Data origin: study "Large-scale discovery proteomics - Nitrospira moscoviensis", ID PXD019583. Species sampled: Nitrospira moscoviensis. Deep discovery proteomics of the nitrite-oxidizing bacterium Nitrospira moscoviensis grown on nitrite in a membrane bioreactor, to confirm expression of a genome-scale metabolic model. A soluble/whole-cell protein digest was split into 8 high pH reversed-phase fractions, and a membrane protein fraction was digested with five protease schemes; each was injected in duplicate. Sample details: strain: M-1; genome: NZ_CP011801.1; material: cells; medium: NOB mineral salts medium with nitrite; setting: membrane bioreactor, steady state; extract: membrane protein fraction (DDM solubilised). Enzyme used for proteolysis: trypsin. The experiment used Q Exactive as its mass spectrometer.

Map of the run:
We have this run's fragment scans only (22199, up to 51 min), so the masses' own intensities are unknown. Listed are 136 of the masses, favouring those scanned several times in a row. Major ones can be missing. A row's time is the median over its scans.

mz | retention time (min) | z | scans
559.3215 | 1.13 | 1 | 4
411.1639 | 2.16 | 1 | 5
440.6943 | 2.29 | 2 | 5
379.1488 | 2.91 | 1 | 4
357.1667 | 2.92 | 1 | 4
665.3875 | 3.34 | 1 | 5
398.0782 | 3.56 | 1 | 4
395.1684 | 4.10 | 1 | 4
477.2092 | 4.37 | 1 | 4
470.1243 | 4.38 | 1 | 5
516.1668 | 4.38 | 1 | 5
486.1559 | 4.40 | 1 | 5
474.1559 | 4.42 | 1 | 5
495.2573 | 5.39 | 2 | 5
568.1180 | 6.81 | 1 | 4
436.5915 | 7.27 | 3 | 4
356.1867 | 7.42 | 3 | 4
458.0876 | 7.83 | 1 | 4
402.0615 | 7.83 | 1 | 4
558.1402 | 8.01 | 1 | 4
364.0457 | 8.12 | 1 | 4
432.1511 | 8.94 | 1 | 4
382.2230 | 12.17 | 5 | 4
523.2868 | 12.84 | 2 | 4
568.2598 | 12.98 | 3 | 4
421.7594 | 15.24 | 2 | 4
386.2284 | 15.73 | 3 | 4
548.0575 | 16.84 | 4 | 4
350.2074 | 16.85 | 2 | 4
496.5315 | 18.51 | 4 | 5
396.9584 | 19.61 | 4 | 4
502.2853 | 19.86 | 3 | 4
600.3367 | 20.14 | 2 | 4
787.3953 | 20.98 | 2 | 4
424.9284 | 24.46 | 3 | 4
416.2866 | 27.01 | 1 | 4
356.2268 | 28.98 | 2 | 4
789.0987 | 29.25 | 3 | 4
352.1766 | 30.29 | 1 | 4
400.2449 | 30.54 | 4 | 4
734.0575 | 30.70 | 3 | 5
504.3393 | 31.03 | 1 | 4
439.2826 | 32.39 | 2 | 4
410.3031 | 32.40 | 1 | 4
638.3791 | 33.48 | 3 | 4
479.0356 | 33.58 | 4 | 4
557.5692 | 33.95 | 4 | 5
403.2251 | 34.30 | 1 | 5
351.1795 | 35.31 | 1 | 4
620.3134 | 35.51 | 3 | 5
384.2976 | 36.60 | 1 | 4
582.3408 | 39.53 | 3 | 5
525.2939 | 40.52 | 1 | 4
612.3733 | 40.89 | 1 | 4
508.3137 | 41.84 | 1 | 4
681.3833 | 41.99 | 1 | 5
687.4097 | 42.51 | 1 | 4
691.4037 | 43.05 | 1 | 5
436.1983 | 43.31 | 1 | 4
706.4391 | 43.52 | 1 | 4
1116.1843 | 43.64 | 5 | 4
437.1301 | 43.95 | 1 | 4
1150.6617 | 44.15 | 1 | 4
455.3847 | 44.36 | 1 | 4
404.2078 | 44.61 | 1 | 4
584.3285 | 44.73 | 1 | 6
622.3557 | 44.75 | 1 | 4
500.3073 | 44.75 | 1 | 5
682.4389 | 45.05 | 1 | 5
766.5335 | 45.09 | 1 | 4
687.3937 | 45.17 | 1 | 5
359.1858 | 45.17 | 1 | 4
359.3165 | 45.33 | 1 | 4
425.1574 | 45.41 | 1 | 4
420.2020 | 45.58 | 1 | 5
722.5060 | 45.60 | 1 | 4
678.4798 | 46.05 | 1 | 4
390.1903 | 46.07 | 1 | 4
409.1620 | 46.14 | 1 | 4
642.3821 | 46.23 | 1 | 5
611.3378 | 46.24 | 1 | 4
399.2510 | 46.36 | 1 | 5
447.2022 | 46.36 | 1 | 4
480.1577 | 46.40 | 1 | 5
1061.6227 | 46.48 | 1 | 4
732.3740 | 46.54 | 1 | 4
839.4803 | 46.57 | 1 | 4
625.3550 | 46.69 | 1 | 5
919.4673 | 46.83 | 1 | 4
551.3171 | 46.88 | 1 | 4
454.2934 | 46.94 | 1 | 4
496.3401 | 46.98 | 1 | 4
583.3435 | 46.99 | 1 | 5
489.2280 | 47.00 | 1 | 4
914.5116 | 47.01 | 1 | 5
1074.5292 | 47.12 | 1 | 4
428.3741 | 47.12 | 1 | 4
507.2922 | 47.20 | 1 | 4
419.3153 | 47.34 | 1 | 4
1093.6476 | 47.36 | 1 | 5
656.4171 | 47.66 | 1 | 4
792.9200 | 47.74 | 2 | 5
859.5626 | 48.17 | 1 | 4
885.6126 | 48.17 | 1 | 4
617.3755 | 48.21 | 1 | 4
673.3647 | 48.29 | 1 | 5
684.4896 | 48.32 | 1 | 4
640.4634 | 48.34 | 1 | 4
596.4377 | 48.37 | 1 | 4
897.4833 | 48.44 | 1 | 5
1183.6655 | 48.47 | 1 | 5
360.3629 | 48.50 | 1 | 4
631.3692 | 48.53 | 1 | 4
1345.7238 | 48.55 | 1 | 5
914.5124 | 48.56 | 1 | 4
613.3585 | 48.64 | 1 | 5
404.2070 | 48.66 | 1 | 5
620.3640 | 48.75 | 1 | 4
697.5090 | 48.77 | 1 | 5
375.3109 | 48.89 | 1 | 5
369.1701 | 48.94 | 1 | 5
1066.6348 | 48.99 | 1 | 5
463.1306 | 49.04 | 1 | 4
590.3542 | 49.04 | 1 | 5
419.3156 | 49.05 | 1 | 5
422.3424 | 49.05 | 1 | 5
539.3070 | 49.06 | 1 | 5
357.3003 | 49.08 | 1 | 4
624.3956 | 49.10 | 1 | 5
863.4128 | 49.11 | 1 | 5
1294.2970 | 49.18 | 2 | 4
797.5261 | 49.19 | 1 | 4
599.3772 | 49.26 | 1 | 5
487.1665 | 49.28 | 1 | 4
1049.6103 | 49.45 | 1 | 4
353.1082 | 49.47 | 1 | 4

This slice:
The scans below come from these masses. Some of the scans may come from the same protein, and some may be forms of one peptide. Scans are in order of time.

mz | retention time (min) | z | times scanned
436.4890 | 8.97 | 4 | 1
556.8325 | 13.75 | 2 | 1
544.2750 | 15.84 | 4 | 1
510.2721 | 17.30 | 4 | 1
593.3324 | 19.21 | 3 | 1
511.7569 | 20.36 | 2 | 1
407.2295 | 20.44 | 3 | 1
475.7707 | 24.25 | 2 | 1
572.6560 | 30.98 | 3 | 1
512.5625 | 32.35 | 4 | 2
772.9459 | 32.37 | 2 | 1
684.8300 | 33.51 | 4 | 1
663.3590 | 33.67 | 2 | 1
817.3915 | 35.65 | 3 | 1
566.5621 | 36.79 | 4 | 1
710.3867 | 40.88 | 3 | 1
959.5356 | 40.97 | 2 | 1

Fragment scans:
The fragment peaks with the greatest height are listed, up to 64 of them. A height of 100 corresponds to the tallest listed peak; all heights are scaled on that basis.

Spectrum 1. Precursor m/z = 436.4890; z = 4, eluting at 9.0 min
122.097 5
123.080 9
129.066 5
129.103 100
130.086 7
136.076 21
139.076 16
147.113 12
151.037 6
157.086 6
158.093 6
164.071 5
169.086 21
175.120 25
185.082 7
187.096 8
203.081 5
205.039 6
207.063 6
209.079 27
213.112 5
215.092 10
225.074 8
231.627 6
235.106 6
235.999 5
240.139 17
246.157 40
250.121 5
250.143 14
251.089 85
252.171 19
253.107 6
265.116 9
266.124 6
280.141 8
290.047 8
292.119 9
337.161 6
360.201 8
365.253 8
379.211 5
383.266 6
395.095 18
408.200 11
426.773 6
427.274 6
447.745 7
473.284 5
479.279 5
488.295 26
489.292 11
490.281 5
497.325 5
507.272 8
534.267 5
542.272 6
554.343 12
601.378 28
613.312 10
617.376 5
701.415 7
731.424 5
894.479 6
Match: AAHQVAGTLYNKKDAR
Estimated confidence: firm
Fragment matches:
246.157: y2
175.120: y1
136.076: imm. Y
408.200: b4
507.272: b5
280.141: b3
447.745: y7(2+)
894.479: y7
158.093: y1-NH3
617.376: y5
731.424: y6

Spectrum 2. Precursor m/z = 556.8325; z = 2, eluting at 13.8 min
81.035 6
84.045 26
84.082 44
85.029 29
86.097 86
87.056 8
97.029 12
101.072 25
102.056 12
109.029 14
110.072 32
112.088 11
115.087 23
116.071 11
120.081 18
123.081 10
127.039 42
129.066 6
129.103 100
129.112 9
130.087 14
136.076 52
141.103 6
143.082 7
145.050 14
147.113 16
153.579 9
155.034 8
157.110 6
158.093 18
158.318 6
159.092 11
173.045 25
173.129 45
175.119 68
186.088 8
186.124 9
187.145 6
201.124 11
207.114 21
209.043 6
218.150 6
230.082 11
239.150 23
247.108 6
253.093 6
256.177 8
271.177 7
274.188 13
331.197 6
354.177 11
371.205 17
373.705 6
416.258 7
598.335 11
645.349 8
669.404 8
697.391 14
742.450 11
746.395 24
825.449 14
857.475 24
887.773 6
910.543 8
Match: VRDLNVQIR
Estimated confidence: firm
Fragment matches:
86.097: imm. L/I
175.119: y1
84.045: imm. Q-NH3
101.072: imm. Q
857.475: y7
239.150: b2-NH3
158.093: y1-NH3
371.205: b3
825.449: b7
697.391: b6
354.177: b3-NH3
598.335: b5
742.450: y6
129.112: imm. R
669.404: a6
256.177: b2
416.258: y3
271.177: y2-NH3

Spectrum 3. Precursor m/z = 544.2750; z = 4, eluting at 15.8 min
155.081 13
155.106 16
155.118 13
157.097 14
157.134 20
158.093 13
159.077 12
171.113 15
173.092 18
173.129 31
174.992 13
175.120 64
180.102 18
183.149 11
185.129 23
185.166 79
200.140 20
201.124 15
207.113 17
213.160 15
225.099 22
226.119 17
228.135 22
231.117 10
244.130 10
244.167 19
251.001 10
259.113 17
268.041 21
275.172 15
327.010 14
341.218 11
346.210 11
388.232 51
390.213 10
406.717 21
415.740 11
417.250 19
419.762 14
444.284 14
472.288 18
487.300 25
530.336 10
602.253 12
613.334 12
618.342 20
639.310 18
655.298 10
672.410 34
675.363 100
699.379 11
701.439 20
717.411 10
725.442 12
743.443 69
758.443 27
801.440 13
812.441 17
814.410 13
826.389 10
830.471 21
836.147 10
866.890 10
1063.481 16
Match: LVSQRDDKFADSHGMVGVGR
Estimated confidence: good
Fragment matches:
675.363: y7
185.166: a2
175.120: y1
388.232: y4
487.300: y5
406.717: y8(2+)
618.342: y6
213.160: b2
158.093: y1-NH3
814.410: b7
699.379: b6

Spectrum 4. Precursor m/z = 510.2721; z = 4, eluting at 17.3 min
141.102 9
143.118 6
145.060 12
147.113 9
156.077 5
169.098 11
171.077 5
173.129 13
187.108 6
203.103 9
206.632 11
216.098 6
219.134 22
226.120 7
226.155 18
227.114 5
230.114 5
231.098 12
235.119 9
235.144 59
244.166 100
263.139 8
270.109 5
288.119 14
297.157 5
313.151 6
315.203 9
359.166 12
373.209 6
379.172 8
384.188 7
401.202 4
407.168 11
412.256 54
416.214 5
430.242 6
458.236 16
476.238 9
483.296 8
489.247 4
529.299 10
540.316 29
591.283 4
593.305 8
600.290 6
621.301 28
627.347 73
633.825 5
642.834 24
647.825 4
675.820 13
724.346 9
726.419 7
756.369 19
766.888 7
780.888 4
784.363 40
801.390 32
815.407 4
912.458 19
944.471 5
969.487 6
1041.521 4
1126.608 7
Match: SRDVYYKTEGIVSGAPAPK
Estimated confidence: firm
Fragment matches:
244.166: y2
627.347: y7
235.144: internal-VY-CO
412.256: y4
784.363: b6
540.316: y6
621.301: b5
756.369: a6
912.458: b7
226.155: y2-H2O
458.236: b4
288.119: internal-TEG
231.098: internal-TE
145.060: internal-SG
359.166: b3
169.098: internal-AP
206.632: y4(2+)
147.113: y1
141.102: internal-AP-CO
315.203: y3
203.103: internal-TE-CO
263.139: internal-VY
483.296: y5
593.305: a5
726.419: y8
1126.608: y12
226.120: internal-GAP
313.151: internal-SGAP
600.290: b10(2+)
216.098: internal-SGA
430.242: a4
187.108: internal-VS
270.109: internal-TEG-H2O
416.214: internal-KTEG
227.114: b2-NH3
297.157: internal-GAPA
401.202: internal-TEGI
591.283: b10-H2O(2+)
647.825: b11-H2O(2+)

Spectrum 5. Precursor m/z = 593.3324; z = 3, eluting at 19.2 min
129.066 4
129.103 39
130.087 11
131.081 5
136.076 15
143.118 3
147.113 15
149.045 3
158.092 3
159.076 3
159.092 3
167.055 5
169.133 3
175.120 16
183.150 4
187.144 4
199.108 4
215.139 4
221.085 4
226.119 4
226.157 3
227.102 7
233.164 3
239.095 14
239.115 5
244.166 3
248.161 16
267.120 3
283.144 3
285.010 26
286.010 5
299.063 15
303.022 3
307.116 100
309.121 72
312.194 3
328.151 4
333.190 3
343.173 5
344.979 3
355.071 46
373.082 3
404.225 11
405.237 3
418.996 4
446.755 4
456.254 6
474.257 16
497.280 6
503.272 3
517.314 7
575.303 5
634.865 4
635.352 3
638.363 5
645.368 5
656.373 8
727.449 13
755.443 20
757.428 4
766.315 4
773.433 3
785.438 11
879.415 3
Match: RADIISVHTPLTPETK
Estimated confidence: firm
Fragment matches:
129.103: y1-H2O
755.443: b7
248.161: y2
474.257: y4
147.113: y1
727.449: a7
785.438: y7
130.087: y1-NH3
656.373: b6
497.280: b9(2+)
456.254: b4
638.363: b6-H2O
575.303: y5
343.173: b3
446.755: b8(2+)
328.151: internal-TPE
312.194: internal-TPL
503.272: y9-H2O(2+)

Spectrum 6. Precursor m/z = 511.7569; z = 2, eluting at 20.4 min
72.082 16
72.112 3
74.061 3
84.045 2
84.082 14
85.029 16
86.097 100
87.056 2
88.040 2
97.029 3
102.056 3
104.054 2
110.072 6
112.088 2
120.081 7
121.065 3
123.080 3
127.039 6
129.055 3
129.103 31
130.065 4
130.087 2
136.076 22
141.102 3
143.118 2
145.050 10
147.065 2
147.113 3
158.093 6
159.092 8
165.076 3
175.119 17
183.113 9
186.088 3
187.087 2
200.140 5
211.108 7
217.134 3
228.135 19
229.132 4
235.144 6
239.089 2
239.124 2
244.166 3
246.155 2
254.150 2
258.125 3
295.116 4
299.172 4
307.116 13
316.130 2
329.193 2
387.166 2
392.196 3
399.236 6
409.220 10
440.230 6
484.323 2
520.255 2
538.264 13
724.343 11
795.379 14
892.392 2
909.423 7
Match: INAWEYAR
Estimated confidence: firm
Fragment matches:
86.097: imm. L/I
136.076: imm. Y
228.135: b2
175.119: y1
795.379: y6
538.264: y4
724.343: y5
409.220: y3
159.092: imm. W
909.423: y7
211.108: b2-NH3
158.093: y1-NH3
200.140: a2
299.172: b3
229.132: y2-NH3
186.088: internal-NA
258.125: internal-AW
102.056: imm. E
392.196: y3-NH3
112.088: imm. R-NH3
892.392: y7-NH3
87.056: imm. N
246.155: y2
84.045: imm. E-H2O
520.255: y4-H2O
316.130: internal-WE
387.166: internal-AWE

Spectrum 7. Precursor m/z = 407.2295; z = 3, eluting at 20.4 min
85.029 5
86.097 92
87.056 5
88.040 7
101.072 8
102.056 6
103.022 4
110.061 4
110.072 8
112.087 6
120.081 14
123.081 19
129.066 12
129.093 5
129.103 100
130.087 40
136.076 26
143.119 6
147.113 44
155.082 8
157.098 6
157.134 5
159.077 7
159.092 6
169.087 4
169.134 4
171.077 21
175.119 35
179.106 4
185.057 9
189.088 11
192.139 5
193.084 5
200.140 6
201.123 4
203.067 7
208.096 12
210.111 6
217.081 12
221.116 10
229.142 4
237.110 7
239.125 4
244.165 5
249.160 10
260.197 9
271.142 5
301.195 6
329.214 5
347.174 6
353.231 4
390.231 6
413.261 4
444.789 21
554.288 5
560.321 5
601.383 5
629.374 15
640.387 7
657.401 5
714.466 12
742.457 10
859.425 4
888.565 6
Match: TDDPVRLYLK
Estimated confidence: good
Fragment matches:
129.103: y1-H2O
86.097: imm. L/I
147.113: y1
130.087: y1-NH3
136.076: imm. Y
444.789: y7(2+)
629.374: internal-PVRLY
217.081: b2
189.088: a2
742.457: internal-PVRLYL
260.197: y2
88.040: imm. D
888.565: y7
112.087: imm. R-NH3
353.231: internal-PVR

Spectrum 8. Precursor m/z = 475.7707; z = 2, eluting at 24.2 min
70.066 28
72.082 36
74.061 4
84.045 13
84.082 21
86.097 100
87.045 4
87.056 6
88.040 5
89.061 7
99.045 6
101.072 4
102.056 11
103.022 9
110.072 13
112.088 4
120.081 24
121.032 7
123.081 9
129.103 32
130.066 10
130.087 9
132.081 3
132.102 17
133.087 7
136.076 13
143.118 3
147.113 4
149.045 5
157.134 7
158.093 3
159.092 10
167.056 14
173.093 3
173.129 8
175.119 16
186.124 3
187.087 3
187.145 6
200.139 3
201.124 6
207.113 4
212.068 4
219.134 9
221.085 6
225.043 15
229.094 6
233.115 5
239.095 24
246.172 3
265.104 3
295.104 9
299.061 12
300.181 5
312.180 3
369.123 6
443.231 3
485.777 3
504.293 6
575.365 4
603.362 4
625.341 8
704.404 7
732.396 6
Match: LRSFVESL
Estimated confidence: good
Fragment matches:
86.097: imm. L/I
72.082: imm. V
120.081: imm. F
132.102: y1
84.045: imm. E-H2O
102.056: imm. E
219.134: y2
201.124: y2-H2O
504.293: b4
603.362: b5
575.365: a5
112.088: imm. R-NH3

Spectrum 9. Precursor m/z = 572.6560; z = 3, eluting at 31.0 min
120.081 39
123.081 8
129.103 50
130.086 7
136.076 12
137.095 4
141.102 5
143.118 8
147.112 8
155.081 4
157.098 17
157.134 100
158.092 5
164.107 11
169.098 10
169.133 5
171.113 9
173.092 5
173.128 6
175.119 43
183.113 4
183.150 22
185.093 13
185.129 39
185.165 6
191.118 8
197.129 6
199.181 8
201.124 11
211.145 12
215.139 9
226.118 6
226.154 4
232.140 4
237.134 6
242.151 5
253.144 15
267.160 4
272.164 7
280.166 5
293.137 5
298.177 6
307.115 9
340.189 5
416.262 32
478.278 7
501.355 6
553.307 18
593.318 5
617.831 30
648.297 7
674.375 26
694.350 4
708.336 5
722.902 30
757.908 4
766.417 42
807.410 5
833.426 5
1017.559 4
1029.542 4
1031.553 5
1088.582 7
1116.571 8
Match: AISPLEAAIRYDLQR
Estimated confidence: firm
Fragment matches:
157.134: a2
175.119: y1
766.417: y13(2+)
185.129: b2
416.262: y3
617.831: y10(2+)
722.902: y12(2+)
674.375: y11(2+)
183.150: internal-PL-CO
553.307: y9(2+)
157.098: internal-SP-CO
185.093: internal-SP
211.145: internal-PL
136.076: imm. Y
201.124: internal-IS
1088.582: y9-NH3
272.164: b3
298.177: internal-ISP
173.128: internal-IS-CO
833.426: y6-NH3
280.166: internal-ISP-H2O
158.092: y1-NH3
242.151: internal-LQ
340.189: internal-PLE
183.113: internal-IS-H2O
757.908: y13-NH3(2+)
694.350: y5
1017.559: y8-NH3

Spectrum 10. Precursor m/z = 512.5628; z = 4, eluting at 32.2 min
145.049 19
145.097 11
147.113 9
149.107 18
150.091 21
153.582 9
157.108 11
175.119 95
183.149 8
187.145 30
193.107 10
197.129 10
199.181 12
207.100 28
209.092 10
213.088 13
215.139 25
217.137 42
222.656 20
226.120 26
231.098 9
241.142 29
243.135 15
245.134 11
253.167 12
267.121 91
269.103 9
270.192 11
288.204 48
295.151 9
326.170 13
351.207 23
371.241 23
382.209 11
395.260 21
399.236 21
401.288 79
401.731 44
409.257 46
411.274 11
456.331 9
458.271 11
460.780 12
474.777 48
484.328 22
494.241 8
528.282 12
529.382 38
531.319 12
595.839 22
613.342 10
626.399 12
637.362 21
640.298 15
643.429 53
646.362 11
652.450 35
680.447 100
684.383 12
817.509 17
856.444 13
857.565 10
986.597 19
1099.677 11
Match: TIRIPVHMIETINKLIR
Estimated confidence: firm
Fragment matches:
680.447: b6
175.119: y1
401.288: y3
643.429: y5
288.204: y2
474.777: b8(2+)
409.257: b7(2+)
217.137: internal-MI-CO
529.382: y4
652.450: a6
187.145: a2
215.139: b2
371.241: b3
484.328: b4
595.839: b10(2+)
637.362: b11-H2O(2+)
986.597: y8
817.509: b7
243.135: internal-IE
213.088: internal-ET-H2O
531.319: b9(2+)
626.399: y5-NH3
646.362: b11(2+)
270.192: y2-H2O
245.134: internal-MI
157.108: y1-H2O
1099.677: y9
197.129: b2-H2O
857.565: y7
231.098: internal-ET
456.331: a4

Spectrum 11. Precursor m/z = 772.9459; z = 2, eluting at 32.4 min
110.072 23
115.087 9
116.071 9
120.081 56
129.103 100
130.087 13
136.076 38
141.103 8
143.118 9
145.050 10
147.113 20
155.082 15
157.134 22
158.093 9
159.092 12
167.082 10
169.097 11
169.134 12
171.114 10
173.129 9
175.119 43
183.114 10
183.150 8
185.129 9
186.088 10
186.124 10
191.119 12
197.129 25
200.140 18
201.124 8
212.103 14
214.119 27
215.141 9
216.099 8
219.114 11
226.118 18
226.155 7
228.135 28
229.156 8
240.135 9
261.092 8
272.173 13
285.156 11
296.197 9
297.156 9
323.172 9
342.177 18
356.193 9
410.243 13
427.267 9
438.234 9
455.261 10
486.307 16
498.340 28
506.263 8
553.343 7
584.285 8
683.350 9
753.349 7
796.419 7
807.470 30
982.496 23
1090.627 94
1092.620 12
Match: GAVNIPSVPPDLLPR
Estimated confidence: firm
Fragment matches:
1090.627: y10
175.119: y1
807.470: y7
228.135: b3
498.340: y4
200.140: a3
342.177: b4
272.173: y2
285.156: internal-AVN
455.261: b5
438.234: b5-NH3
158.093: y1-NH3
427.267: a5

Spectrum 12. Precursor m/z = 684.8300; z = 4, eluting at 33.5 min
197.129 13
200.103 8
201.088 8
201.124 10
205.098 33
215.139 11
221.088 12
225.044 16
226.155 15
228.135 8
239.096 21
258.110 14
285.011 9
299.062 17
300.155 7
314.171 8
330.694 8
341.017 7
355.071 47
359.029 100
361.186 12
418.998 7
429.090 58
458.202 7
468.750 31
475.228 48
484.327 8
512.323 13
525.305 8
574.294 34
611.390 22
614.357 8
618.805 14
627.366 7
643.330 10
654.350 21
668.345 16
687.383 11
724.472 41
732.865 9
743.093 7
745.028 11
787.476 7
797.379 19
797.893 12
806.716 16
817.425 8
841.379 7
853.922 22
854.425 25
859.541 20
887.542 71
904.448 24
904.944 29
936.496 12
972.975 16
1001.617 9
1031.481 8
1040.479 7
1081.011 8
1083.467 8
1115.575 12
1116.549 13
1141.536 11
Match: FGIGEATDHTLEEVGQDFEVTRER as its M+1 isotope
Estimated confidence: firm
Fragment matches:
205.098: b2
468.750: y7(2+)
904.944: y15(2+) iso1
854.425: y14(2+) iso1
904.448: y15(2+)
853.922: y14(2+)
797.379: y13(2+)
972.975: y16(2+)
668.345: y11(2+)
806.716: y21(3+)
618.805: y10(2+)
258.110: internal-GEA
1116.549: y19(2+)
936.496: y7
732.865: y12(2+)
1081.011: y18(2+)
330.694: y5(2+)
228.135: internal-GIG
300.155: internal-IGE

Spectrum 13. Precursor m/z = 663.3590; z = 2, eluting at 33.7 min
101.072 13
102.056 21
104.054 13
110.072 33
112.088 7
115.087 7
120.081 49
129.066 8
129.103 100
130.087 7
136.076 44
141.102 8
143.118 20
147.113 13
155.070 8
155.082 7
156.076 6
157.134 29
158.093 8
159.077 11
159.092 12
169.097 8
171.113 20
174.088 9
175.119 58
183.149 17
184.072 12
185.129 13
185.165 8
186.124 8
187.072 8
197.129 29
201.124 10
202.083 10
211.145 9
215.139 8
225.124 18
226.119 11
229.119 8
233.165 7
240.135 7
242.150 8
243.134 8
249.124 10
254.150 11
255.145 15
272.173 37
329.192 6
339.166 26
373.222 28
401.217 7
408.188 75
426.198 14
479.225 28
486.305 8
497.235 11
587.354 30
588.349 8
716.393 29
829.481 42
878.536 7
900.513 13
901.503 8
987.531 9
Match: [-17.0265]-QINSALETLTPR
Estimated confidence: firm
Fragment matches:
408.188: b4-H2O
175.119: y1
829.481: y7
272.173: y2
587.354: y5
197.129: a2
716.393: y6
157.134: internal-AL-CO
373.222: y3
479.225: b5-H2O
339.166: b3
102.056: imm. E
225.124: b2
255.145: y2-NH3
426.198: b4
900.513: y8
101.072: imm. Q
185.129: internal-AL
184.072: internal-NS-H2O
159.077: internal-SA
497.235: b5
202.083: internal-NS
174.088: internal-NS-CO
158.093: y1-NH3
486.305: y4
215.139: internal-TL
243.134: internal-LE
112.088: imm. R-NH3

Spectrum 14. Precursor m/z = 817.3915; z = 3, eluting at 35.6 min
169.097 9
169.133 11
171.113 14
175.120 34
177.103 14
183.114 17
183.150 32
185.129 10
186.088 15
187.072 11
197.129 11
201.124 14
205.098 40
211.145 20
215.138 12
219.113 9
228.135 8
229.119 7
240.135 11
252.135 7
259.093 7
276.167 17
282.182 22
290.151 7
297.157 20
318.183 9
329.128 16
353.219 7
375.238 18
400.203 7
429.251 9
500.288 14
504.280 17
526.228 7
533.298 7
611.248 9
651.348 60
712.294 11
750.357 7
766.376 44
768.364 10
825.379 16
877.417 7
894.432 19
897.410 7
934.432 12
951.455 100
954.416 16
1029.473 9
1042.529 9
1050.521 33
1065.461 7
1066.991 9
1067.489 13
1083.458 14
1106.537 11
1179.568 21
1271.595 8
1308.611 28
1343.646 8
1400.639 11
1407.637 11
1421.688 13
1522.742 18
Match: FGIGEATDHTLEEVGQDFEVTR
Estimated confidence: firm
Fragment matches:
951.455: y8
651.348: y5
766.376: y6
205.098: b2
175.120: y1
1050.521: y9
1308.611: y11
1179.568: y10
894.432: y7
375.238: y3
1522.742: y13
504.280: y4
183.114: internal-VT-H2O
276.167: y2
186.088: internal-GQ
201.124: internal-VT
177.103: a2
171.113: internal-GI
1421.688: y12
1067.489: y19(2+) iso1
215.138: internal-TL
934.432: y8-NH3
187.072: internal-GE
197.129: internal-TL-H2O
1400.639: b13
768.364: y21(3+)
318.183: b3
1066.991: y19(2+)
1029.473: b10
228.135: internal-GIG
1271.595: b12
750.357: b14(2+)
259.093: internal-EE
229.119: internal-EV

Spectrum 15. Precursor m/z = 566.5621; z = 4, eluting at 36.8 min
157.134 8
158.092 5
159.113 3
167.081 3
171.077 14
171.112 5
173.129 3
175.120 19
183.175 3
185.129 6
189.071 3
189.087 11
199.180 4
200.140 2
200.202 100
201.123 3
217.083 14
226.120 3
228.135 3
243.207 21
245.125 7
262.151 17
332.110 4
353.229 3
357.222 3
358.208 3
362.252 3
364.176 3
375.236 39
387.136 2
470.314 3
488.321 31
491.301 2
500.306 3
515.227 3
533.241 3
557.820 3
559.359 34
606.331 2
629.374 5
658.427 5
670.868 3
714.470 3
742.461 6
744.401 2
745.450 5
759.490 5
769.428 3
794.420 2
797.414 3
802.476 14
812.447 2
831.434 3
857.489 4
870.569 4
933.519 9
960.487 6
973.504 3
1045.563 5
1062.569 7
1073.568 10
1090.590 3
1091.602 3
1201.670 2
Match: TDDPVRLYLKEMGSVALLSR
Estimated confidence: firm
Fragment matches:
375.236: y3
559.359: y5
488.321: y4
175.120: y1
262.151: y2
217.083: b2
802.476: y8
189.087: a2
1073.568: b9
933.519: y9
157.134: internal-AL-CO
245.125: y2-NH3
1062.569: y10
742.461: internal-PVRLYL
960.487: b8
185.129: internal-AL
658.427: y6
745.450: y7
158.092: y1-NH3
171.112: internal-VA
332.110: b3
201.123: internal-LS
470.314: y4-H2O
797.414: b7
189.071: internal-MG
357.222: y3-H2O
769.428: a7
358.208: y3-NH3
353.229: internal-PVR
173.129: internal-LS-CO
1201.670: b10

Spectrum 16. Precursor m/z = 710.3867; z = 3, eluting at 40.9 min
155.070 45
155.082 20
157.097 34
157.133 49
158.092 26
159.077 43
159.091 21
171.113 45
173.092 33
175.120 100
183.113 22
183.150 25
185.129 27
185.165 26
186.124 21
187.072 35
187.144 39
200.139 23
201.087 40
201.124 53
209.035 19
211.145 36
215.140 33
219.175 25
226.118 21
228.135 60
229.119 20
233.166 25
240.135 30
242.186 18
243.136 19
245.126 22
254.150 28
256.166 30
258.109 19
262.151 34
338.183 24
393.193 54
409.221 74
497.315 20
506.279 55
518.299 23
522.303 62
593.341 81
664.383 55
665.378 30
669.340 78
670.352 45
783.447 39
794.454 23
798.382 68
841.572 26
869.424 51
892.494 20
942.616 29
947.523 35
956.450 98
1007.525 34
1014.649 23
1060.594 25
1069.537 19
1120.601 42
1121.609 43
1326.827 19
Match: GLSATIKEFLLSAEYIMSR
Estimated confidence: firm
Fragment matches:
175.120: y1
956.450: y8
669.340: y5
798.382: y6
506.279: y4
393.193: y3
869.424: y7
171.113: b2
947.523: b9
262.151: y2
240.135: b3-H2O
158.092: y1-NH3
518.299: internal-IKEF
245.126: y2-NH3
1069.537: y9

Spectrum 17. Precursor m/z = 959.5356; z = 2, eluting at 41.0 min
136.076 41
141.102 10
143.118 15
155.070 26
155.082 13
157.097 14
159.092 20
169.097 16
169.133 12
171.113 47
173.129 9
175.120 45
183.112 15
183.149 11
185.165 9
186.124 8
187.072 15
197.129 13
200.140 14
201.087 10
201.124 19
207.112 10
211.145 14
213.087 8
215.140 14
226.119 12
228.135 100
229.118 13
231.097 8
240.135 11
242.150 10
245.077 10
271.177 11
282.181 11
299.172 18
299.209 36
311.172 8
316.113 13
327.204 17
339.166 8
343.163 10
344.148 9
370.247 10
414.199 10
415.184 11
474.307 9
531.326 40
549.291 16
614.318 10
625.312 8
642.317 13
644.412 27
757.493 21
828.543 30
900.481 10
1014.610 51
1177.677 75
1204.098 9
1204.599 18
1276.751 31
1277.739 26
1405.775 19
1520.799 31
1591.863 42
Match: VAGVADEVYWAILGSVLR
Estimated confidence: good
Fragment matches:
228.135: b3
1177.677: y10
1014.610: y9
171.113: b2
175.120: y1
1591.863: y14
136.076: imm. Y
531.326: y5
299.209: a4
1276.751: y11
1520.799: y13
828.543: y8
644.412: y6
757.493: y7
159.092: imm. W
201.124: internal-EV-CO
1405.775: y12
299.172: internal-AGVA
327.204: b4
143.118: a2
187.072: internal-AD
200.140: a3
157.097: internal-GV
642.317: b7
229.118: internal-EV
316.113: internal-ADE
415.184: internal-VADE
271.177: y2-NH3
245.077: internal-DE
343.163: internal-GVAD
614.318: a7
370.247: y3-NH3
344.148: internal-DEV
474.307: y4

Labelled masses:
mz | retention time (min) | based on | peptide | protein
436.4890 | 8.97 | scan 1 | AAHQVAGTLYNKKDAR | serA
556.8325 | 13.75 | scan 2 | VRDLNVQIR | rpoD
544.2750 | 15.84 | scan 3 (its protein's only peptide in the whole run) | LVSQRDDKFADSHGMVGVGR | YncE family protein (A0A0K2GIT7) (rests on one peptide)
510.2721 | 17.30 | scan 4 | SRDVYYKTEGIVSGAPAPK | Cytochrome ubiquinol oxidase subunit I (A0A0K2GGF2)
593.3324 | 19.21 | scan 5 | RADIISVHTPLTPETK | serA
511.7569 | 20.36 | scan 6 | INAWEYAR | Lipoprotein (A0A0K2GCM1)
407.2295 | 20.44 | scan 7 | TDDPVRLYLK | rpoD
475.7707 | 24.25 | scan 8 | LRSFVESL | rpoD
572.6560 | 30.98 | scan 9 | AISPLEAAIRYDLQR | rpoD
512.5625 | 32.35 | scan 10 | TIRIPVHMIETINKLIR | rpoD
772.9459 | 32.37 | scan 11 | GAVNIPSVPPDLLPR | serA
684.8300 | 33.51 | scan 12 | FGIGEATDHTLEEVGQDFEVTRER as its M+1 isotope | rpoD
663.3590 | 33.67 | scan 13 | [-17.0265]-QINSALETLTPR | rpoD
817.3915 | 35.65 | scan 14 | FGIGEATDHTLEEVGQDFEVTR | rpoD
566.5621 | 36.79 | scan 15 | TDDPVRLYLKEMGSVALLSR | rpoD
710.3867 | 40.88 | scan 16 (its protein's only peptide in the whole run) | GLSATIKEFLLSAEYIMSR | aroF (rests on one peptide)
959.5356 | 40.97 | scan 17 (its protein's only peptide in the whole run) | VAGVADEVYWAILGSVLR | cobP (rests on one peptide)

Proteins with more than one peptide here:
- Scans 1, 5 and 11: 3 peptides of D-3-phosphoglycerate dehydrogenase (serA, A0A0K2GHQ9). These scans cover residues 197-212, 313-327 and 426-441 of its 531 residues.
- Scans 2, 7, 8, 9, 10, 12, 13, 14 and 15: 9 peptides of RNA polymerase sigma factor SigA (rpoD, A0A0K2G9K6). These scans cover residues 103-122, 264-272, 440-456, 519-545, 554-577 and 598-605 of its 605 residues.